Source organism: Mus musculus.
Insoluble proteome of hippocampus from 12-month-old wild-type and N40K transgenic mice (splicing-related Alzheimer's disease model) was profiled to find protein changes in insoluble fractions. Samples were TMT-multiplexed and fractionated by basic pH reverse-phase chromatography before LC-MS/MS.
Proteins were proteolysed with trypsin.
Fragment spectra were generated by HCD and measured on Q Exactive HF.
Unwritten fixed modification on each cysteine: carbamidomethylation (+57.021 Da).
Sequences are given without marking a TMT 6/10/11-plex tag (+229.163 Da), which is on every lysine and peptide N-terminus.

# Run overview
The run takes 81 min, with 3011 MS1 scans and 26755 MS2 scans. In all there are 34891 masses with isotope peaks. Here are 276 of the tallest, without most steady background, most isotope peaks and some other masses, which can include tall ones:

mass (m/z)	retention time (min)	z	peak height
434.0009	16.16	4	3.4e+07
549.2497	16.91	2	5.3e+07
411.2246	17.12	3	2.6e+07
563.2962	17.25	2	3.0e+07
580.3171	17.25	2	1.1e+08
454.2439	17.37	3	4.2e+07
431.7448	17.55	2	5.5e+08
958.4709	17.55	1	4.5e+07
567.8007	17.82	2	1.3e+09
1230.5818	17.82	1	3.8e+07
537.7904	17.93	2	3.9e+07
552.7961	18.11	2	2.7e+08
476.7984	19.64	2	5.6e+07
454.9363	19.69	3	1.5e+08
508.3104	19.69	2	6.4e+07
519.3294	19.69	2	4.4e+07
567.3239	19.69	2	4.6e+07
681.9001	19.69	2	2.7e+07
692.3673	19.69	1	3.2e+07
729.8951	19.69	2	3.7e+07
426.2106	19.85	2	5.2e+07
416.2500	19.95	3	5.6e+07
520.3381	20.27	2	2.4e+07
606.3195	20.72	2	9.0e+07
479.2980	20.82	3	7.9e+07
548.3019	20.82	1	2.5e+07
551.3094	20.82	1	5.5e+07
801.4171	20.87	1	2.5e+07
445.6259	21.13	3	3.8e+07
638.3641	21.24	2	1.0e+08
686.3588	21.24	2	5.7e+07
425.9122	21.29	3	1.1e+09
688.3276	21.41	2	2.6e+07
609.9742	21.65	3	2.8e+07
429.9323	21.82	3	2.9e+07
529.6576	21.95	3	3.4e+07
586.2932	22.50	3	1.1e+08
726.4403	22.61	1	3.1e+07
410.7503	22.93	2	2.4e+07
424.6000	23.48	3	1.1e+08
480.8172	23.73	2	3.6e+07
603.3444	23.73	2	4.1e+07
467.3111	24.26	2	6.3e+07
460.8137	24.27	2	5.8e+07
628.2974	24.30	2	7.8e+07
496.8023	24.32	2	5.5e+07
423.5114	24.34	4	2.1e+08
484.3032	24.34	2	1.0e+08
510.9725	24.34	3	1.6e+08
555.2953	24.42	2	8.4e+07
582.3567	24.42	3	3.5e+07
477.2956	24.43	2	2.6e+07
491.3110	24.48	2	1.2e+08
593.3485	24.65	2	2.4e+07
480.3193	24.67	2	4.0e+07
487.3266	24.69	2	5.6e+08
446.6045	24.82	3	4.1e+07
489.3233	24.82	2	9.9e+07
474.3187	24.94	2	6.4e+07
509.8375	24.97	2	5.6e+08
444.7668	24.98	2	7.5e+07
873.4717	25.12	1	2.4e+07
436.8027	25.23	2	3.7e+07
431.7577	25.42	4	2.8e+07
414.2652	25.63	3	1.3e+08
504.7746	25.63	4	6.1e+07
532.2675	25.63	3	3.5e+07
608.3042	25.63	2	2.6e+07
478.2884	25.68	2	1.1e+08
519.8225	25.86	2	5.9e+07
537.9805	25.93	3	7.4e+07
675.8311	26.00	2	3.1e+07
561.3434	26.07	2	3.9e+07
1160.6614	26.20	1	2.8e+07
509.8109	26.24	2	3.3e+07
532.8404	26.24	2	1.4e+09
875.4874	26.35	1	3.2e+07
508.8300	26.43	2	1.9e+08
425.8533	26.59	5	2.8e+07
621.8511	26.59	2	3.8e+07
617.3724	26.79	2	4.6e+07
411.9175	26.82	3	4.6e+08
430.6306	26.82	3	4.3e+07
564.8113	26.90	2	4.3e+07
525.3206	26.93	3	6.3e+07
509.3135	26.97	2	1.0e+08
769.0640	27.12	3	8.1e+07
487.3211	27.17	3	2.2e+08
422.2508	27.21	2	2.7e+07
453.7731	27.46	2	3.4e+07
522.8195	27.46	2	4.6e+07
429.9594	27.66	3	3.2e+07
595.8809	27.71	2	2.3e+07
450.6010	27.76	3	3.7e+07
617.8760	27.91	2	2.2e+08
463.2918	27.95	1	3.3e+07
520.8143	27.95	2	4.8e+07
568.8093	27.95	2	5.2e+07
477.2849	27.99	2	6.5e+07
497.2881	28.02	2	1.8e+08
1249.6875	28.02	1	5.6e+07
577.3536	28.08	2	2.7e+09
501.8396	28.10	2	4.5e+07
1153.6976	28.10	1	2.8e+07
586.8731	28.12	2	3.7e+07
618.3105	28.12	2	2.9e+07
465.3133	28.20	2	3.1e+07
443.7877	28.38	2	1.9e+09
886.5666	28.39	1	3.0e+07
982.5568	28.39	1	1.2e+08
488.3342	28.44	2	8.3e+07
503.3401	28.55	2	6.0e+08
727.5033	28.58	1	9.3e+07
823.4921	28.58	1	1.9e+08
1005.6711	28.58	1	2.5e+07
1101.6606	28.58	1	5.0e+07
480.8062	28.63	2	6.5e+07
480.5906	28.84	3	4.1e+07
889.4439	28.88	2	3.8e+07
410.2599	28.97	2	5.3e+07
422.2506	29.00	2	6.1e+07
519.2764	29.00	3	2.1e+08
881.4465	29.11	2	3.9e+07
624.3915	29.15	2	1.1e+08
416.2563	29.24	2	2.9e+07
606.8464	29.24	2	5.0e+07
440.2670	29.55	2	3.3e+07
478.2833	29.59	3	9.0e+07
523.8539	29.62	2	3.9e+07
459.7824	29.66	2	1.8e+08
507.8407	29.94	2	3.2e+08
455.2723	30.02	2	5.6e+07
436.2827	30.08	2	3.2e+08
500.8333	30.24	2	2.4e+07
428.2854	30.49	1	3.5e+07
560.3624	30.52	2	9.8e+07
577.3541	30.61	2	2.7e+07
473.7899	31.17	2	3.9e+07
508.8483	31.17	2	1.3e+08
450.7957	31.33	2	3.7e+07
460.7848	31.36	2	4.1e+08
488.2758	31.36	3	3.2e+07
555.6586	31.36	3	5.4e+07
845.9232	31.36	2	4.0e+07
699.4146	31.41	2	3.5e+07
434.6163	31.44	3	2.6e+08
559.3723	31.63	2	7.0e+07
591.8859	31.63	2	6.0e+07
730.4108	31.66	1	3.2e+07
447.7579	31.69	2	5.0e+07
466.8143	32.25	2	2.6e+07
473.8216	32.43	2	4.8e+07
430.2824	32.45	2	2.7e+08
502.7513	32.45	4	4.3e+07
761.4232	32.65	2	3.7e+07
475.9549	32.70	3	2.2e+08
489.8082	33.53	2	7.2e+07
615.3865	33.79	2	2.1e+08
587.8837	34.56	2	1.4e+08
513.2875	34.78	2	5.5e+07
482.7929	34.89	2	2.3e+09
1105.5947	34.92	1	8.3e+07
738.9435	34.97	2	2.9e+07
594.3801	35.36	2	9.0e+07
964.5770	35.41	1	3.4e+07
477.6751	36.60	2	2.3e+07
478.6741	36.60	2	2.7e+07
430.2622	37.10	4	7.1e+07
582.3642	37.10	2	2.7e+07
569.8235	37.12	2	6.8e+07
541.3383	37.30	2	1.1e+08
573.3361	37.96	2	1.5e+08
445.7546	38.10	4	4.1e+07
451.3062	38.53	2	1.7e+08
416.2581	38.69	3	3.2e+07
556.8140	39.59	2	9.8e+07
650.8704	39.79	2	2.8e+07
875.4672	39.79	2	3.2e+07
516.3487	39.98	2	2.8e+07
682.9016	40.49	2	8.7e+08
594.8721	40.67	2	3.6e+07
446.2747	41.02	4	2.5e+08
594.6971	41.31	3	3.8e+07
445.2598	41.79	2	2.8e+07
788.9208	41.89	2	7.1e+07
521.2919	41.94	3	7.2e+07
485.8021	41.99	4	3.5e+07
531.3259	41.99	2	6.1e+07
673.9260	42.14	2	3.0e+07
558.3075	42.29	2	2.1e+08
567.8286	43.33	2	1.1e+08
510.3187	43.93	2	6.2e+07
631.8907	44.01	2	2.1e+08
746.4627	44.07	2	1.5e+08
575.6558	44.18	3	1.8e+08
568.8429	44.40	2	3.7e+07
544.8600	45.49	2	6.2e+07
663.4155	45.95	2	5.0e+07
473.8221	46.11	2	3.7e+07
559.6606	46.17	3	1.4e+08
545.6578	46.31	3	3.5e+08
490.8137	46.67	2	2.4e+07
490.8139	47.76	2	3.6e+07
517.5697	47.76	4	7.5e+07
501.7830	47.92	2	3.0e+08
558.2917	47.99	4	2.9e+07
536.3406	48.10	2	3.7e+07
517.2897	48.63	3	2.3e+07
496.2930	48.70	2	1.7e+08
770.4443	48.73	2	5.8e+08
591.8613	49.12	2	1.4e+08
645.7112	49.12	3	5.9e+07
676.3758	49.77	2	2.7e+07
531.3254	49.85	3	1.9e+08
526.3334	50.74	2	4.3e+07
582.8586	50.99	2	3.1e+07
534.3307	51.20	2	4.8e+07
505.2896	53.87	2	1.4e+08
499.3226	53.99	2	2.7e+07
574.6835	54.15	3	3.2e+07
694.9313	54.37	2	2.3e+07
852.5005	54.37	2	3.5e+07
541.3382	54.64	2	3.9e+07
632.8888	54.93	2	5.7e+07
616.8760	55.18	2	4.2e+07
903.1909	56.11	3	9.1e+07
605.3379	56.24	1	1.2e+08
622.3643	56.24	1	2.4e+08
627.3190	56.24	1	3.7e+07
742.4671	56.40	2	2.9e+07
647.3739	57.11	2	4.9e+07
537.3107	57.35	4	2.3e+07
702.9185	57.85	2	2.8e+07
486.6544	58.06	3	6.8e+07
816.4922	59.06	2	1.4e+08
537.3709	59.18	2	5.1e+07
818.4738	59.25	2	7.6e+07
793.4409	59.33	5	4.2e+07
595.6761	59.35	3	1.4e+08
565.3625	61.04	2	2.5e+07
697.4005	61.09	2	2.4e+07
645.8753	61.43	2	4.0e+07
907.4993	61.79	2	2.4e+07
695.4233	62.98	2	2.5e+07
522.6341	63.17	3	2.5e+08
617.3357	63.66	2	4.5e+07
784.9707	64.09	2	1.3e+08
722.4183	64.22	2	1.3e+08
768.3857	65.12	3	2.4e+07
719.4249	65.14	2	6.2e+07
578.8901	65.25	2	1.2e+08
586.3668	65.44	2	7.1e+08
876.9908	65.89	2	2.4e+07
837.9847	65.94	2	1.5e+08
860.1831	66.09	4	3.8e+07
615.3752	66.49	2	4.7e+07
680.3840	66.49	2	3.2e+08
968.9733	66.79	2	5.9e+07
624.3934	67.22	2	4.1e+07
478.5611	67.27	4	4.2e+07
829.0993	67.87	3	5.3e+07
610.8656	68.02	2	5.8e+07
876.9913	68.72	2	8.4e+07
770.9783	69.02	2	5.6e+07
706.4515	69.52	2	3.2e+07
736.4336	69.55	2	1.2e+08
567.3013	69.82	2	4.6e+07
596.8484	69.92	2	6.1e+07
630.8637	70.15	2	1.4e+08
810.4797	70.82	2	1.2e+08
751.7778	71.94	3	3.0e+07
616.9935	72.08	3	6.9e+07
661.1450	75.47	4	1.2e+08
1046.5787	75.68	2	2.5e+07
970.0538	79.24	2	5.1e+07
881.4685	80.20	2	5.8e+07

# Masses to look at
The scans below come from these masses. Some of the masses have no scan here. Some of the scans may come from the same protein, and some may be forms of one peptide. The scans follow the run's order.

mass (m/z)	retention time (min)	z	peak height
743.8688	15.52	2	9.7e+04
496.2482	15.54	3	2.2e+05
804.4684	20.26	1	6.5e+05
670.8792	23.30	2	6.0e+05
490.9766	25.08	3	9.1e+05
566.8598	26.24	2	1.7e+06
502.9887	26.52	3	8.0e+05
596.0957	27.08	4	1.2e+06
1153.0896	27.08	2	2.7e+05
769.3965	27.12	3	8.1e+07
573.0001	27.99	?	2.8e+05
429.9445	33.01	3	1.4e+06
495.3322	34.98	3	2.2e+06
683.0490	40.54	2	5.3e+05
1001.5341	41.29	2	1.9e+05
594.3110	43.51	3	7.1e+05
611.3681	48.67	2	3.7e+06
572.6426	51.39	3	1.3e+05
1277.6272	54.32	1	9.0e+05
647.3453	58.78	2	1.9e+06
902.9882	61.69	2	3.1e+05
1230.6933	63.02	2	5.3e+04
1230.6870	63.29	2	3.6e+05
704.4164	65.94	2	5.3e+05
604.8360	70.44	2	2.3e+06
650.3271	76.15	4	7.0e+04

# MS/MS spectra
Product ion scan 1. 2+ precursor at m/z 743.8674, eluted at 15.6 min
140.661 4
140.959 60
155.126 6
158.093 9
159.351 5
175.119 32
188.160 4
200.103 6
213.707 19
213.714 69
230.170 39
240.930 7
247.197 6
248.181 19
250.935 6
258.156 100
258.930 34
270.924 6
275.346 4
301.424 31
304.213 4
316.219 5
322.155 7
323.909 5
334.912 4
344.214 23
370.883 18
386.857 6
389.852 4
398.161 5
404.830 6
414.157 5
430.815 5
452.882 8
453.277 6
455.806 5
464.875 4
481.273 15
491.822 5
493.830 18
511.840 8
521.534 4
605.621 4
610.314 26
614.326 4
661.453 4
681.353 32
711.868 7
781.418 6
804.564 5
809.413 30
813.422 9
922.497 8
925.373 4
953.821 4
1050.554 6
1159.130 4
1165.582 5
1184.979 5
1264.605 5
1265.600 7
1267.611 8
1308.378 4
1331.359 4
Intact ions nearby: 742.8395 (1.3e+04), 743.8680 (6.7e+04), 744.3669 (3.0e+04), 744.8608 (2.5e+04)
Sequence: NHEAQIQDM(+15.99)R [confident]
Labelled peaks: y1-NH3 at 158.093; y1 at 175.119; tag ion at 230.170; y2-CH4SO at 258.156; a1 at 316.219; y2 at 322.155; b1 at 344.214; a2 at 453.277; b2 at 481.273; b3 at 610.314; y5-CH4SO at 614.326; b4 at 681.353; parent-CH4SO++ at 711.868; a5 at 781.418; b5 at 809.413; y7-CH4SO at 813.422; b6 at 922.497; b7 at 1050.554; b8 at 1165.582

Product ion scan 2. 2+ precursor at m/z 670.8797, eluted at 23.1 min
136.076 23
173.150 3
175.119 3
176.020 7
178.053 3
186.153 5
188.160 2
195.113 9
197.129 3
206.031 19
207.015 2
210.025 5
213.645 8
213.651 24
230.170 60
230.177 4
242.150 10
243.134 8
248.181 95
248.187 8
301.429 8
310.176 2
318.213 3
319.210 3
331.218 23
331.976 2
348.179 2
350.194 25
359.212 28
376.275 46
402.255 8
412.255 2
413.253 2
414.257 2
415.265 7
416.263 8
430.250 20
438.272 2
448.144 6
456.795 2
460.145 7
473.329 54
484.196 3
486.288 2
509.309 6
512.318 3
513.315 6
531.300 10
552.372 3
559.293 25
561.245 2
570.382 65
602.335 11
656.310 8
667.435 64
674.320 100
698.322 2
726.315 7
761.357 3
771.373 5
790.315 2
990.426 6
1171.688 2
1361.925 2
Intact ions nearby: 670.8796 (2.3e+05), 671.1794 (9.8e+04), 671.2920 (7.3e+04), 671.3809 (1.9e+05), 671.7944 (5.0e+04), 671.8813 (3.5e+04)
Sequence: EAEDPPPK [confident]
Labelled peaks: internal-PP at 195.113; tag ion at 230.170; a1 at 331.218; b1 at 359.212; y1 at 376.275; a2 at 402.255; b2 at 430.250; y2 at 473.329; a3 at 531.300; y3-H2O at 552.372; b3 at 559.293; y3 at 570.382; b4-H2O at 656.310; y4 at 667.435; b4 at 674.320; b5 at 771.373

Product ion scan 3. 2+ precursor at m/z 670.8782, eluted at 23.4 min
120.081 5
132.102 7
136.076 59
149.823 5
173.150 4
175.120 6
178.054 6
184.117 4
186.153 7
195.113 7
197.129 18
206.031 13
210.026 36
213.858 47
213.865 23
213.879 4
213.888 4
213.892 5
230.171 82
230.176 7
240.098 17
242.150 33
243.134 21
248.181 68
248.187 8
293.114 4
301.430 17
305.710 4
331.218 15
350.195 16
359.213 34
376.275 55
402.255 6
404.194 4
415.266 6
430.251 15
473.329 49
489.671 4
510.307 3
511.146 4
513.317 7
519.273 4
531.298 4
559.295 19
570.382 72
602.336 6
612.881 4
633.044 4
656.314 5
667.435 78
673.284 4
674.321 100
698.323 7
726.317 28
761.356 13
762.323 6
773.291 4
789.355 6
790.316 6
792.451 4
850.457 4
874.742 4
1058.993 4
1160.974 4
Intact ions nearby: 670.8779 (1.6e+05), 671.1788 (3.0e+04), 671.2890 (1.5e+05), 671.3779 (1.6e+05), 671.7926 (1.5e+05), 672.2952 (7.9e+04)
Same precursor as scan 2 and at about the same time. Shared peaks include scan 2's b1, b2, b3, b4, y1, y2, y3 and y4.
Sequence: EAEDPPPK [confident]
Labelled peaks: internal-PP at 195.113; tag ion at 230.171; a1 at 331.218; b1 at 359.213; y1 at 376.275; a2 at 402.255; b2 at 430.251; y2 at 473.329; a3 at 531.298; b3 at 559.295; y3 at 570.382; b4-H2O at 656.314; y4 at 667.435; b4 at 674.321

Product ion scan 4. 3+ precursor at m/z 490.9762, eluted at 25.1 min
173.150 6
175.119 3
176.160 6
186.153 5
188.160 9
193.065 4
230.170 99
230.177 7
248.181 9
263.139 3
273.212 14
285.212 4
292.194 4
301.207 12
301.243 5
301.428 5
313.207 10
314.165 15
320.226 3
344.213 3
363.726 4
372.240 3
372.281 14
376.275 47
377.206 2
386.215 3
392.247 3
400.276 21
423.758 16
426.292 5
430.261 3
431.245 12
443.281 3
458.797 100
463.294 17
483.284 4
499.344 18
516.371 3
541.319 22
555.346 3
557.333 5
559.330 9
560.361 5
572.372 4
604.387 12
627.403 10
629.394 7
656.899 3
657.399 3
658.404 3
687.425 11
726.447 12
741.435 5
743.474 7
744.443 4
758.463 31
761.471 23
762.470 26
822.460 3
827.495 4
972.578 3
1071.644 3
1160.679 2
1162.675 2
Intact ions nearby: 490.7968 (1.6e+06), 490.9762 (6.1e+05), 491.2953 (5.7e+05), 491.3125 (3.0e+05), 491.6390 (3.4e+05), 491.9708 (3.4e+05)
Sequence: AVVQTPGGRK [confident]
Labelled peaks: tag ion at 230.170; a1 at 273.212; b1 at 301.207; y5-NH3++ at 363.726; y5++ at 372.240; a2 at 372.281; y1 at 376.275; b2 at 400.276; b3 at 499.344; y3-NH3 at 572.372; b4 at 627.403; y4-NH3 at 629.394; y5-NH3 at 726.447; y5 at 743.474; y6-NH3 at 827.495; y7 at 972.578; y8 at 1071.644

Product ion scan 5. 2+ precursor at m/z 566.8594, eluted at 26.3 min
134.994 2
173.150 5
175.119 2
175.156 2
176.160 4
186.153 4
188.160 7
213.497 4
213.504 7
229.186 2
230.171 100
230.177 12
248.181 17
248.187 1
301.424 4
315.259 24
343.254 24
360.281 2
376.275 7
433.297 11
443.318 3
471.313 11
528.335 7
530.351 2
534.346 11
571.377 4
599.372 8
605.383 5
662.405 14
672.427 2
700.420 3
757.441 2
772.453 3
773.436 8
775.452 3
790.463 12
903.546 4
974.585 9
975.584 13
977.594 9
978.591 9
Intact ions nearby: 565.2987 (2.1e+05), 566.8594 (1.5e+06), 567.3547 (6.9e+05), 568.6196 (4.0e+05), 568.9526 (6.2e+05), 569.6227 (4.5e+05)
Sequence: IQGATGK [confident]
Labelled peaks: tag ion at 230.171; a1 at 315.259; b1 at 343.254; y1 at 376.275; y2 at 433.297; a2 at 443.318; b2 at 471.313; b3 at 528.335; y3 at 534.346; a4 at 571.377; b4 at 599.372; y4 at 605.383; y5 at 662.405; a5 at 672.427; b5 at 700.420; b6 at 757.441; y6-H2O at 772.453; y6-NH3 at 773.436; y6 at 790.463

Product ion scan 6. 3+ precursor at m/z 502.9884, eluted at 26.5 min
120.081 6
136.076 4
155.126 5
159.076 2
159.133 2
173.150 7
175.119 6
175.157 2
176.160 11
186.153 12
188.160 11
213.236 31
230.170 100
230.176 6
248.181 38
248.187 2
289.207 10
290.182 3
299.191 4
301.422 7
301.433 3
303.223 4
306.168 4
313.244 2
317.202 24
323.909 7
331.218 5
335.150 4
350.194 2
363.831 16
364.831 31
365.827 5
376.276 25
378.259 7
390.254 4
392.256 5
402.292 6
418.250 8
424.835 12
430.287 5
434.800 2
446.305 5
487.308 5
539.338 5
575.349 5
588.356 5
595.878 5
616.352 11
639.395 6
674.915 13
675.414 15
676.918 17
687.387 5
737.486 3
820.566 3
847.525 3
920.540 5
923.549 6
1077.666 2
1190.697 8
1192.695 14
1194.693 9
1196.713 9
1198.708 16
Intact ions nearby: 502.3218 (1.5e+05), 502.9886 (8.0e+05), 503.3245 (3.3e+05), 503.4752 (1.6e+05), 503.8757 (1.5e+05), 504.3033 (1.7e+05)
Sequence: SIGEASKK [confident]
Labelled peaks: tag ion at 230.170; a1 at 289.207; b1 at 317.202; y1 at 376.276; a2 at 402.292; b2 at 430.287; y4++ at 446.305; b3 at 487.308; y6++ at 539.338; a4 at 588.356; y7++ at 595.878; b4 at 616.352; b5 at 687.387; y3 at 820.566; y6 at 1077.666

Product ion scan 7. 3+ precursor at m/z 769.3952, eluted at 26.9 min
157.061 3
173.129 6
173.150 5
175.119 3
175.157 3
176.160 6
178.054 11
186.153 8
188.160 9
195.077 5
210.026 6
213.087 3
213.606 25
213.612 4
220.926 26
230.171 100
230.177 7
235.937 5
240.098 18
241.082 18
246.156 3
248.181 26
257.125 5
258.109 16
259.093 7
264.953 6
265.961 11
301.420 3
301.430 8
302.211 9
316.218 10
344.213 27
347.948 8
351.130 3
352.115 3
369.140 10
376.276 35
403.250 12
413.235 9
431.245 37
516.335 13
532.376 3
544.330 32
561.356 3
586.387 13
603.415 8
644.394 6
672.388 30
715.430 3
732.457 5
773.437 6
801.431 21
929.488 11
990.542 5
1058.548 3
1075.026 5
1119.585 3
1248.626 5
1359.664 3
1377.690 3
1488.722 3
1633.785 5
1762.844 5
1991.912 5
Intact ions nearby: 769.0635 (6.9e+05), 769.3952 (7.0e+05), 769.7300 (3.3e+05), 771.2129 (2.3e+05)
Sequence: NSLQEQQEEEEEARK at M+1 [fairly confident]
Labelled peaks: tag ion at 230.171; internal-QE-H2O at 240.098; internal-EE-H2O at 241.082; internal-QQ at 257.125; internal-QE at 258.109; internal-EE at 259.093; y3++ at 302.211; a1 at 316.218; b1 at 344.213; y1 at 376.276; a2 at 403.250; b2-H2O at 413.235; b2 at 431.245; a3 at 516.335; y2 at 532.376; b3 at 544.330; y3-NH3 at 586.387; y3 at 603.415; a4 at 644.394; b4 at 672.388; y4-NH3 at 715.430; y4 at 732.457; a5 at 773.437; b5 at 801.431; b6 at 929.488; y6 at 990.542; y7 at 1119.585; y8 at 1248.626; y9-NH3 at 1359.664; y11 at 1633.785

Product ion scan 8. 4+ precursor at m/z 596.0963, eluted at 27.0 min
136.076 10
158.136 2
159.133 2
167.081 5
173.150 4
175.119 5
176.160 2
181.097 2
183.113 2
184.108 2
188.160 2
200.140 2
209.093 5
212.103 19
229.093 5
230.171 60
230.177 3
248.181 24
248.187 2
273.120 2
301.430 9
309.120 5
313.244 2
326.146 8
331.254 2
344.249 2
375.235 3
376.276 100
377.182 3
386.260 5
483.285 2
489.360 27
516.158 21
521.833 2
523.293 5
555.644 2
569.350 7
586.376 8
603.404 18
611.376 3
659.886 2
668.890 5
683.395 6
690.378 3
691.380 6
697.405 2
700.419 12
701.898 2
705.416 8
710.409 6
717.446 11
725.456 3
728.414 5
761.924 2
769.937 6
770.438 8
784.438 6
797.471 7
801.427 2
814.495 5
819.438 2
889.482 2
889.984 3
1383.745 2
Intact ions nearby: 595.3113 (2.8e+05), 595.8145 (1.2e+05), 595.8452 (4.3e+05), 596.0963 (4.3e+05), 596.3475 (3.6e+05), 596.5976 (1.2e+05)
Sequence: RNKQTYSTEPNNLK at M+1 [fairly confident]
Labelled peaks: immonium Y at 136.076; internal-PN-CO at 184.108; internal-PN at 212.103; internal-NN at 229.093; tag ion at 230.171; internal-PNN at 326.146; y1 at 376.276; b2-NH3 at 483.285; y2 at 489.360; y3-NH3 at 586.376; y3 at 603.404; b7-H2O++ at 659.886; b7++ at 668.890; y4-NH3 at 700.419; b8-H2O++ at 710.409; y4 at 717.446; y5-NH3 at 797.471; y5 at 814.495; b11++ at 889.482; b11++ isotope at 889.984

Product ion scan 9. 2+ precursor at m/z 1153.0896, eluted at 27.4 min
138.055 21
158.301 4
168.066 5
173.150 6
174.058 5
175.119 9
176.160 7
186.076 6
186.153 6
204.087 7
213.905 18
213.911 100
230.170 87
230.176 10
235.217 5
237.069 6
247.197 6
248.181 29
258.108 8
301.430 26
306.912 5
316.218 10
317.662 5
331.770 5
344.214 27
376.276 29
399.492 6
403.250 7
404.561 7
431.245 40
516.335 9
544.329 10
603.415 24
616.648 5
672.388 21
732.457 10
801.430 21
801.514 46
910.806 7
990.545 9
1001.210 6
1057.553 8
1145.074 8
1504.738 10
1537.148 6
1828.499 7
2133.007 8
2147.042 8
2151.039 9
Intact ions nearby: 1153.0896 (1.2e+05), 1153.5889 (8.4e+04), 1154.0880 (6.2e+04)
Sequence: NSLQEQQEEEEEARK [confident]
Labelled peaks: tag ion at 230.170; a1 at 316.218; b1 at 344.214; y1 at 376.276; a2 at 403.250; b2 at 431.245; a3 at 516.335; b3 at 544.329; y3 at 603.415; b4 at 672.388; y4 at 732.457; b5 at 801.430; y6 at 990.545; b7 at 1057.553; y10 at 1504.738

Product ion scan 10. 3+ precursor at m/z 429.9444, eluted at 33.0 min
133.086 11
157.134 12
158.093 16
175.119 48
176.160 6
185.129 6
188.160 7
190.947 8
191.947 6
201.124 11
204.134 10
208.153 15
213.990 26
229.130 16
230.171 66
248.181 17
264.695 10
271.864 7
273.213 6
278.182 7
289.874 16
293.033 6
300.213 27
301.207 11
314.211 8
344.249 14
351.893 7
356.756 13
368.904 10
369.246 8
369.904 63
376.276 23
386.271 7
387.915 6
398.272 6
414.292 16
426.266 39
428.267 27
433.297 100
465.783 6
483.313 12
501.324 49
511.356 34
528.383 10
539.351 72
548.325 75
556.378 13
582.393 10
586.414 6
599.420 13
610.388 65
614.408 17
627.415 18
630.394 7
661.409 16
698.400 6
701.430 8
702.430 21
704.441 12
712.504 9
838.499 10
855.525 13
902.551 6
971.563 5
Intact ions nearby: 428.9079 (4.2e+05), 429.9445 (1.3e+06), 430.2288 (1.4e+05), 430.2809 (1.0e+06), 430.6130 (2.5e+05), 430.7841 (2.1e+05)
Sequence: RGIALDGK [tentative]; else RGLALDGK [tentative]
I/L variants: identical fragment masses.
Labelled peaks, assuming the first: internal-IA-CO at 157.134; internal-IA at 185.129; tag ion at 230.171; b4++ at 314.211; y1 at 376.276; b1 at 386.271; b2-NH3 at 426.266; b6++ at 428.267; y2 at 433.297; a3 at 528.383; b3-NH3 at 539.351; y3 at 548.325; b3 at 556.378; a4 at 599.420; b4-NH3 at 610.388; b4 at 627.415; y4 at 661.409; b6-NH3 at 838.499; b6 at 855.525; y7 at 902.551

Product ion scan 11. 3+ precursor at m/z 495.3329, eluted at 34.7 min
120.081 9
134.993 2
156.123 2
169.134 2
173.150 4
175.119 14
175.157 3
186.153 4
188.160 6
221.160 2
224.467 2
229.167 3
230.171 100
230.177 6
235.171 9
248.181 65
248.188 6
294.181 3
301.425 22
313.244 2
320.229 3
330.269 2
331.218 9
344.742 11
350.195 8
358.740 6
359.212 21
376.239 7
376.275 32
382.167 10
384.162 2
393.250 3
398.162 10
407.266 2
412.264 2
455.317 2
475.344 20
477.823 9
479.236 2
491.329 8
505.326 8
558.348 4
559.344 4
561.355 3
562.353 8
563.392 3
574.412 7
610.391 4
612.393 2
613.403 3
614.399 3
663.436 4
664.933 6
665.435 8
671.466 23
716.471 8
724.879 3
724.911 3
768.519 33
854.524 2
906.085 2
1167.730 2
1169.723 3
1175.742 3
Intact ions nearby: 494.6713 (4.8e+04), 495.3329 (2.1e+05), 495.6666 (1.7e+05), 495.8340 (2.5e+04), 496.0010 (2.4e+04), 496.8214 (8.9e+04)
Sequence: EKPPVVK [confident]
Labelled peaks: tag ion at 230.171; internal-PPV at 294.181; a1 at 331.218; b2++ at 358.740; b1 at 359.212; y1 at 376.275; internal-PPVV at 393.250; b3++ at 407.266; y2 at 475.344; b5++ at 505.326; y6++ at 563.392; y3 at 574.412; y4 at 671.466; b2 at 716.471; y5 at 768.519

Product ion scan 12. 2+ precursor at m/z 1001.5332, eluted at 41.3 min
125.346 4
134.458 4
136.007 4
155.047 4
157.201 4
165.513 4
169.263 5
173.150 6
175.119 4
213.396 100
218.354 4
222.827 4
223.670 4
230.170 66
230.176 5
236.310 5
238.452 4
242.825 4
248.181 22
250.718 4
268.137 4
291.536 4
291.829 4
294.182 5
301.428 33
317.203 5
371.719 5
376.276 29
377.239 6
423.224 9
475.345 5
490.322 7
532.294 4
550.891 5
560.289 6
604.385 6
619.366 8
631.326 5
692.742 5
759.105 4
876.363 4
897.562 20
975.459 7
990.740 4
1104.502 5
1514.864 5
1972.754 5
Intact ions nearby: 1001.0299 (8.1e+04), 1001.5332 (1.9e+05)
Sequence: SNEANTEEPPVEVK at M+1 [confident]
Labelled peaks: tag ion at 230.170; b1 at 317.203; y1 at 376.276; y2 at 475.345; a3 at 532.294; b3 at 560.289; y3 at 604.385; b4 at 631.326; y6 at 897.562; b7 at 975.459; b8 at 1104.502

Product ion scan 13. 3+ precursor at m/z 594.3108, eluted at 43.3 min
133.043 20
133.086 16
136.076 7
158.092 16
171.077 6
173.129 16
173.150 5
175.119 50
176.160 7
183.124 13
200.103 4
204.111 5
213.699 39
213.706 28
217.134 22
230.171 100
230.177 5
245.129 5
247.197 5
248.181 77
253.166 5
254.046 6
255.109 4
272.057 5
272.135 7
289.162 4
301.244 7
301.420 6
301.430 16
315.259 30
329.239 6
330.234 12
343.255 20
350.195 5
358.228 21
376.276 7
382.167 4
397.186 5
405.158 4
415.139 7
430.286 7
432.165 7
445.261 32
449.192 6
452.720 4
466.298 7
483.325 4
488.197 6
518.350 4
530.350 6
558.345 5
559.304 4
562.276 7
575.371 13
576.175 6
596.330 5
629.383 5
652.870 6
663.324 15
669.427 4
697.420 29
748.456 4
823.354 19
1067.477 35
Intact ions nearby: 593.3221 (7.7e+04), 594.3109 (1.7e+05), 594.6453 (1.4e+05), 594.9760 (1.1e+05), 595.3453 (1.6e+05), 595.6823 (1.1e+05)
Sequence: QSLRPFCTICNR [confident]
Labelled peaks: immonium C(cam) at 133.043; y1-NH3 at 158.092; y1 at 175.119; tag ion at 230.171; y2-NH3 at 272.135; y2 at 289.162; a1 at 330.234; b1 at 358.228; internal-PFC at 405.158; y3-NH3 at 432.165; b2 at 445.261; y3 at 449.192; a3 at 530.350; b3 at 558.345; y4 at 562.276; y5 at 663.324; b4-NH3 at 697.420; y6 at 823.354; y8 at 1067.477

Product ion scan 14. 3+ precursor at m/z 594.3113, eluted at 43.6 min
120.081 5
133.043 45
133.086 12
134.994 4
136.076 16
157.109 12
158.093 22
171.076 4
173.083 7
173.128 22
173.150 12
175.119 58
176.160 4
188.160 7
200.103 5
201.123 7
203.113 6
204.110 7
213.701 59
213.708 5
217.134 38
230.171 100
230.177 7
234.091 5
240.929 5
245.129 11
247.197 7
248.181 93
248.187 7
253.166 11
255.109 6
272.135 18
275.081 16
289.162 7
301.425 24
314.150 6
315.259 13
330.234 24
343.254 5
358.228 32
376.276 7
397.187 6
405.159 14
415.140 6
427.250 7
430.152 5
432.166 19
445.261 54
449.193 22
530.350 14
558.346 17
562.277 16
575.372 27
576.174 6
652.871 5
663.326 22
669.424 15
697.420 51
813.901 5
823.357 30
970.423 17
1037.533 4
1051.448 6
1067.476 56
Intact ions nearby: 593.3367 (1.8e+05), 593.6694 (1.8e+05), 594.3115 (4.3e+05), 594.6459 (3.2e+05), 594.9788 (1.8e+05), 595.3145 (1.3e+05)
Same precursor as scan 13 and at about the same time. The peaks in common include that scan's b3, y1, y2, y3, y4, y5, y6 and y8.
Sequence: QSLRPFCTICNR [confident]
Labelled peaks: immonium F at 120.081; immonium C(cam) at 133.043; y1-H2O at 157.109; y1-NH3 at 158.093; internal-SL-CO at 173.128; y1 at 175.119; internal-SL at 201.123; internal-PF-CO at 217.134; tag ion at 230.171; internal-PF at 245.129; y2-NH3 at 272.135; internal-CN at 275.081; y2 at 289.162; a1 at 330.234; b1 at 358.228; internal-PFC at 405.159; b2-H2O at 427.250; y3-NH3 at 432.166; b2 at 445.261; y3 at 449.193; a3 at 530.350; b3 at 558.346; y4 at 562.277; y5 at 663.326; b4-NH3 at 697.420; y6 at 823.357; y7 at 970.423; y8 at 1067.476

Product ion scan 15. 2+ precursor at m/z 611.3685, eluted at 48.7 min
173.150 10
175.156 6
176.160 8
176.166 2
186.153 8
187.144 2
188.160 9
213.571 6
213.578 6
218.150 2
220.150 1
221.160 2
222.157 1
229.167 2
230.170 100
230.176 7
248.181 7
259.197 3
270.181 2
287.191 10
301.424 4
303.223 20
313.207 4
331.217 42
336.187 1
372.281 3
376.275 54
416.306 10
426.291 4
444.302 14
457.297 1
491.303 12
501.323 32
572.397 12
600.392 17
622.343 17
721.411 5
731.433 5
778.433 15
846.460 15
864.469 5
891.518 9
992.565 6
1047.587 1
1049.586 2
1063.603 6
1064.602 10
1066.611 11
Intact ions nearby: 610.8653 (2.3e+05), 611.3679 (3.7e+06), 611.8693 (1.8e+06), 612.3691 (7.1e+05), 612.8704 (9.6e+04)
Sequence: TIGVMDK [confident]
Labelled peaks: tag ion at 230.170; internal-IGV at 270.181; a1 at 303.223; b1 at 331.217; y1 at 376.275; a2 at 416.306; b2-H2O at 426.291; b2 at 444.302; y2 at 491.303; b3 at 501.323; a4 at 572.397; b4 at 600.392; y3 at 622.343; y4 at 721.411; b5 at 731.433; y5 at 778.433; b6 at 846.460; y6 at 891.518

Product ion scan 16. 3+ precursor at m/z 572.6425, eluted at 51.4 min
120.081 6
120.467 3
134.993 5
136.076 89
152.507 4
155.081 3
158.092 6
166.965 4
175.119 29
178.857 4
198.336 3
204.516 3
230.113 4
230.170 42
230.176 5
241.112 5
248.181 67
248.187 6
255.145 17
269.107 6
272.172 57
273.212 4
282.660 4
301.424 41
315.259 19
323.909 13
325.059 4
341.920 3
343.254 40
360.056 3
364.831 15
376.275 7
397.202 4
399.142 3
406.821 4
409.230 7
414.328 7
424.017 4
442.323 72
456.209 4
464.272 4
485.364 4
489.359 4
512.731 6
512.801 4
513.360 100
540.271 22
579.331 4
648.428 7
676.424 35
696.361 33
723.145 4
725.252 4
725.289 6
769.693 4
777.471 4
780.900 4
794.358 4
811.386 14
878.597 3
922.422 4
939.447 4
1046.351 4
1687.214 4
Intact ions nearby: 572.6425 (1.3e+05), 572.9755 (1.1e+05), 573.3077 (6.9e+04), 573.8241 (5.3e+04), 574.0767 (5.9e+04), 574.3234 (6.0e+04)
Sequence: LVAYTQDGVMHPR [confident]
Labelled peaks: immonium Y at 136.076; y1-NH3 at 158.092; y1 at 175.119; internal-TQ at 230.113; tag ion at 230.170; internal-MH-CO at 241.112; y2-NH3 at 255.145; internal-MH at 269.107; y2 at 272.172; a1 at 315.259; b1 at 343.254; y3 at 409.230; a2 at 414.328; b2 at 442.323; a3 at 485.364; b3 at 513.360; y4 at 540.271; a4 at 648.428; b4 at 676.424; y6 at 696.361; b5 at 777.471; y7-NH3 at 794.358; y7 at 811.386; y8-NH3 at 922.422; y8 at 939.447

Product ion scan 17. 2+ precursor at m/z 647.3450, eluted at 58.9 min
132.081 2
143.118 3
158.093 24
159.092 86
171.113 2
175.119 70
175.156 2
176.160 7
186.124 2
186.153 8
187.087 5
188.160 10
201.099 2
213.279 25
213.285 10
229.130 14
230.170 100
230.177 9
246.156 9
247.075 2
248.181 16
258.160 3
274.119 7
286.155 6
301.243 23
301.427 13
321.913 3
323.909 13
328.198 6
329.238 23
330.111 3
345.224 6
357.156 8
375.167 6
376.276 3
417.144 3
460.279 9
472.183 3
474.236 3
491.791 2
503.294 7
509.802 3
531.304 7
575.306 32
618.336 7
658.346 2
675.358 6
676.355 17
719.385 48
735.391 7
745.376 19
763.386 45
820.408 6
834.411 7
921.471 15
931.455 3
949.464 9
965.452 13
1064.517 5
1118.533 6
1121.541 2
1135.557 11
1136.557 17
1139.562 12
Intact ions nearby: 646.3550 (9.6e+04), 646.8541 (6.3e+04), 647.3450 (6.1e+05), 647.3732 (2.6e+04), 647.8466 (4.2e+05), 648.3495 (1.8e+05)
Sequence: VMDTSWVAR [confident]
Labelled peaks: internal-VA-CO at 143.118; y1-NH3 at 158.093; immonium W at 159.092; internal-VA at 171.113; y1 at 175.119; y2-NH3 at 229.130; tag ion at 230.170; y2 at 246.156; internal-MD at 247.075; internal-WV-CO at 258.160; internal-SW at 274.119; internal-WV at 286.155; a1 at 301.243; y3-NH3 at 328.198; b1 at 329.238; y3 at 345.224; internal-TSW-H2O at 357.156; internal-TSW at 375.167; b2 at 460.279; internal-TSWV at 474.236; y4 at 531.304; b3 at 575.306; y5 at 618.336; b4-H2O at 658.346; b4 at 676.355; y6 at 719.385; a5 at 735.391; b5-H2O at 745.376; b5 at 763.386; y7 at 834.411; a6 at 921.471; b6-H2O at 931.455; b6 at 949.464; y8 at 965.452

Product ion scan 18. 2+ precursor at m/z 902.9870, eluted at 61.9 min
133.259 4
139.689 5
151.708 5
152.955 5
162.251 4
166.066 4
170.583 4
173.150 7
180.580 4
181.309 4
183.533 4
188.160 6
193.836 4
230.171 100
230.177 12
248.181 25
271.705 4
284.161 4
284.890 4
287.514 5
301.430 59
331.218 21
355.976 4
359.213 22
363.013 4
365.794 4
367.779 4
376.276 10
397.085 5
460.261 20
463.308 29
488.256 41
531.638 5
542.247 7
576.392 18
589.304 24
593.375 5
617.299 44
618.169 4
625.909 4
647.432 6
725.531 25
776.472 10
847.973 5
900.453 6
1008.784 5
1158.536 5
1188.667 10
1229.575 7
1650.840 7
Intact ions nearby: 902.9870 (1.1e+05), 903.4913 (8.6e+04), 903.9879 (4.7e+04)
Sequence: EEEPSVEEALSK [confident]
Labelled peaks: tag ion at 230.171; internal-PSV at 284.161; a1 at 331.218; b1 at 359.213; y1 at 376.276; a2 at 460.261; y2 at 463.308; b2 at 488.256; internal-PSVEE at 542.247; y3 at 576.392; a3 at 589.304; b3 at 617.299; y4 at 647.432; y5 at 776.472; b6 at 900.453; b8 at 1158.536; y9 at 1188.667; b9 at 1229.575

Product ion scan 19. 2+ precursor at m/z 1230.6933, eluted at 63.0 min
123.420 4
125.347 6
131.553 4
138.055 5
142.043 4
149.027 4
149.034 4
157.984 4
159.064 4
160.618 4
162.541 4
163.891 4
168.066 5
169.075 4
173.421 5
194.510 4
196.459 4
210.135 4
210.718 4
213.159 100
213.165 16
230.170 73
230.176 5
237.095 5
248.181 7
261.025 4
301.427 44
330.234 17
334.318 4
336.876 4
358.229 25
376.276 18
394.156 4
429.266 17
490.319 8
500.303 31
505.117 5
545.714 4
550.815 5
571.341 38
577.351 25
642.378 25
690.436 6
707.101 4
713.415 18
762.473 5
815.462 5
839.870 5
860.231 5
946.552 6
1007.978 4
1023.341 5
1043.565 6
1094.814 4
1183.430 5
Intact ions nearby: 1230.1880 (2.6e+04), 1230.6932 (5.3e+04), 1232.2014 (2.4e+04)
Sequence: QAAAAATQTIAASQNAAISNK at M+1 [confident]
Labelled peaks: tag ion at 230.170; a1 at 330.234; b1 at 358.229; y1 at 376.276; b2 at 429.266; y2 at 490.319; b3 at 500.303; b4 at 571.341; y3 at 577.351; b5 at 642.378; y4 at 690.436; b6 at 713.415; y7 at 946.552; b9 at 1043.565

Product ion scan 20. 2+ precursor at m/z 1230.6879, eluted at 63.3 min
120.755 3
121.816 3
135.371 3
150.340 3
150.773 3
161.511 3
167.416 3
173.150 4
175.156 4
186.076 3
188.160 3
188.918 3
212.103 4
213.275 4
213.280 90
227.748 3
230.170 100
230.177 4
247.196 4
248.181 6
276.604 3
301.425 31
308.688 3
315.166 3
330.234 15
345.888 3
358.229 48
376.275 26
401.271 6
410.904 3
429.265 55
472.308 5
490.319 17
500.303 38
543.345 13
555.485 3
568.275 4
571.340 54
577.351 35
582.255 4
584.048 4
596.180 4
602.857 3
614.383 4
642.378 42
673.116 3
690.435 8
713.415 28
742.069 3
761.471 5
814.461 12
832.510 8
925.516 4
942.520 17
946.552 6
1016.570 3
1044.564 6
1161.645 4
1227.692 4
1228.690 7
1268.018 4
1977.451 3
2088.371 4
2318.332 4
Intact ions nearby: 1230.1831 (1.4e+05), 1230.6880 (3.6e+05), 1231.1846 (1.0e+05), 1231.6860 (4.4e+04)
Sequence: QAAAAATQTIAASQNAAISNK at M+1 [confident]
Labelled peaks: tag ion at 230.170; internal-ISN at 315.166; a1 at 330.234; b1 at 358.229; y1 at 376.275; a2 at 401.271; b2 at 429.265; a3 at 472.308; y2 at 490.319; b3 at 500.303; a4 at 543.345; b4 at 571.340; y3 at 577.351; a5 at 614.383; b5 at 642.378; y4 at 690.435; b6 at 713.415; y5 at 761.471; b7 at 814.461; y6 at 832.510; b8 at 942.520; y7 at 946.552; y9 at 1161.645; b11 at 1227.692; b11 isotope at 1228.690

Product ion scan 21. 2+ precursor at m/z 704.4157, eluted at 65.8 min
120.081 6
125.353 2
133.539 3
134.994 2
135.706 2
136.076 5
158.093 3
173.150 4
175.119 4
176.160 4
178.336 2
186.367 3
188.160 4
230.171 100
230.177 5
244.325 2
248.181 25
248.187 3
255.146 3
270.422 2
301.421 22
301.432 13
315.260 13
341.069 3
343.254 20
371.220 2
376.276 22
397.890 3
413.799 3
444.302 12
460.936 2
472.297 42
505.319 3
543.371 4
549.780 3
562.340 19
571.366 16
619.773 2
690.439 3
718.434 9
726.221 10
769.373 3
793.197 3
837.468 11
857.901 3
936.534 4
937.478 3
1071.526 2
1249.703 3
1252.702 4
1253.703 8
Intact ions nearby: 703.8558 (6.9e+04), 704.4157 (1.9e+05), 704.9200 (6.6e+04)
Sequence: LEVFQGEK [confident]
Labelled peaks: immonium F at 120.081; tag ion at 230.171; a1 at 315.260; b1 at 343.254; y1 at 376.276; a2 at 444.302; b2 at 472.297; y2 at 505.319; a3 at 543.371; y3 at 562.340; b3 at 571.366; a4 at 690.439; b4 at 718.434; y5 at 837.468; y6 at 936.534

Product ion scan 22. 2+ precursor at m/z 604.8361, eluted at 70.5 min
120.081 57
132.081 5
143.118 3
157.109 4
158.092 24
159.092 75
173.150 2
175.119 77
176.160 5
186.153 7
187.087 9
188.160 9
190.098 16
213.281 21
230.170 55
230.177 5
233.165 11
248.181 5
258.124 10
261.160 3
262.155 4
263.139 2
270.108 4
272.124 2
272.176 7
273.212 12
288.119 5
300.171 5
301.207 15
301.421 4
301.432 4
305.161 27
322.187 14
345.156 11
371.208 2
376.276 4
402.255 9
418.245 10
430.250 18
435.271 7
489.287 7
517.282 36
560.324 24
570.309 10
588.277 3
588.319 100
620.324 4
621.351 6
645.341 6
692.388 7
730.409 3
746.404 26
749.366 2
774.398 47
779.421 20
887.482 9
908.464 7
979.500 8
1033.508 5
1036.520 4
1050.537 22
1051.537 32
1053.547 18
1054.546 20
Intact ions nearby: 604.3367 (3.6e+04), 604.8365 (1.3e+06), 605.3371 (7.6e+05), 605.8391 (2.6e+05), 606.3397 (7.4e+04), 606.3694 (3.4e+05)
Sequence: AESAWLFR [confident]
Labelled peaks: immonium F at 120.081; y1-H2O at 157.109; y1-NH3 at 158.092; immonium W at 159.092; y1 at 175.119; tag ion at 230.170; internal-LF-CO at 233.165; internal-AW at 258.124; internal-LF at 261.160; internal-ESA-H2O at 270.108; internal-WL-CO at 272.176; a1 at 273.212; internal-ESA at 288.119; internal-WL at 300.171; b1 at 301.207; y2-NH3 at 305.161; y2 at 322.187; internal-SAW at 345.156; internal-AWL at 371.208; a2 at 402.255; y3-NH3 at 418.245; b2 at 430.250; y3 at 435.271; a3 at 489.287; b3 at 517.282; a4 at 560.324; b4-H2O at 570.309; b4 at 588.319; y4 at 621.351; y5 at 692.388; a5 at 746.404; b5 at 774.398; y6 at 779.421; b6 at 887.482; y7 at 908.464

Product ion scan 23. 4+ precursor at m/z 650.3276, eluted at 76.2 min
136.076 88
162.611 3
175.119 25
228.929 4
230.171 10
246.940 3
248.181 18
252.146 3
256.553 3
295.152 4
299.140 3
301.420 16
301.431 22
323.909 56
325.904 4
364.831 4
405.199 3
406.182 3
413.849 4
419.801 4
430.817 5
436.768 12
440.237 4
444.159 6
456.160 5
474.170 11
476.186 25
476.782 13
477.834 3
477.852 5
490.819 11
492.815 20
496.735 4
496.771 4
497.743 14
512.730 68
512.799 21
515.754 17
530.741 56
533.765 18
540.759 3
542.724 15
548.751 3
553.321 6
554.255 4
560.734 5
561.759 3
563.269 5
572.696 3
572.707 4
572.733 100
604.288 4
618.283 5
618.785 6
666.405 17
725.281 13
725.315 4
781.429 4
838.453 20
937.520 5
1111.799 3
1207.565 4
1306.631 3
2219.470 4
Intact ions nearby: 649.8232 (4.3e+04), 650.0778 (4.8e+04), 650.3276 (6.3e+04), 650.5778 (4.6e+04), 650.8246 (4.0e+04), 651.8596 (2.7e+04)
Sequence: RWCNTCQVYYVGDLIQHR at M+1 [confident]
Labelled peaks: immonium Y at 136.076; y1 at 175.119; tag ion at 230.171; y2-NH3 at 295.152; y3 at 440.237; y4 at 553.321; b6++ at 554.255; b7++ at 618.283; b7++ isotope at 618.785; y5 at 666.405; y6 at 781.429; y7 at 838.453; y8 at 937.520

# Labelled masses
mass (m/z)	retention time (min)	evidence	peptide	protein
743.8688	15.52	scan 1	NHEAQIQDM(+15.99)R	Myh10
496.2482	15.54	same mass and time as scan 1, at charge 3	NHEAQIQDM(+15.99)R	Myh10
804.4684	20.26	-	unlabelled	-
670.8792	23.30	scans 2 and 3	EAEDPPPK	Ciz1
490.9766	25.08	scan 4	AVVQTPGGRK	Cep135
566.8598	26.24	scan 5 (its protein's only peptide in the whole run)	IQGATGK	Ralgapb (rests on one peptide)
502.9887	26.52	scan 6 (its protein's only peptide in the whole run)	SIGEASKK	Tln2 (rests on one peptide)
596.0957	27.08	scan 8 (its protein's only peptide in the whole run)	RNKQTYSTEPNNLK at M+1	Rpl28 (rests on one peptide)
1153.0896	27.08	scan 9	NSLQEQQEEEEEARK	Myh10
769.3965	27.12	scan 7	NSLQEQQEEEEEARK at M+1	Myh10
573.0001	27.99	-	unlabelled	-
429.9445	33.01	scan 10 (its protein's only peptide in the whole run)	RGIALDGK (I or L uncertain)	Sag (or a close relative) (rests on one peptide)
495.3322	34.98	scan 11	EKPPVVK	Cep135
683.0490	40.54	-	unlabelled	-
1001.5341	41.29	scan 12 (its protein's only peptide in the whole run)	SNEANTEEPPVEVK at M+1	Ddhd2 (rests on one peptide)
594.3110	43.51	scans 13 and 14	QSLRPFCTICNR	Ciz1
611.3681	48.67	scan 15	TIGVMDK	Cep135
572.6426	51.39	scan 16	LVAYTQDGVMHPR	Hmcn1
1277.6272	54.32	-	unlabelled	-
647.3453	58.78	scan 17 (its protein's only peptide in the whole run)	VMDTSWVAR	Arhgap44 (rests on one peptide)
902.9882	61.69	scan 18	EEEPSVEEALSK	Add2
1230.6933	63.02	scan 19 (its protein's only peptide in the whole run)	QAAAAATQTIAASQNAAISNK at M+1	Tln2 (rests on one peptide)
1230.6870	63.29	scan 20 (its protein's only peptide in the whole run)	QAAAAATQTIAASQNAAISNK at M+1	Tln2 (rests on one peptide)
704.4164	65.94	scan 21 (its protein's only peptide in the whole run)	LEVFQGEK	Prkg2 (rests on one peptide)
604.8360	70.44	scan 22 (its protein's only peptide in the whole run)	AESAWLFR	Slc9a6 (rests on one peptide)
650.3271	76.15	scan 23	RWCNTCQVYYVGDLIQHR at M+1	Ciz1

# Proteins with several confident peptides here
- Scans 1, 7 and 9: 2 peptides of Myosin-10 (Myh10, Q61879). These scans cover residues 1189-1198 and 1346-1360 of its 1976 residues.
- Scans 2, 3, 13, 14 and 23: 3 peptides of CDKN1A interacting zinc finger protein 1 (Ciz1, Q8VEH2). These scans cover residues 590-615 and 625-636 of its 845 residues.
- Scans 4, 11 and 15: 3 peptides of Centrosomal protein of 135 kDa (Cep135, Q6P5D4). These scans cover residues 152-161, 481-487 and 728-734 of its 1140 residues.
- Scans 6, 19 and 20: 2 peptides of Talin-2 (Tln2, Q71LX4). These scans cover residues 927-947 and 1218-1225 of its 2375 residues.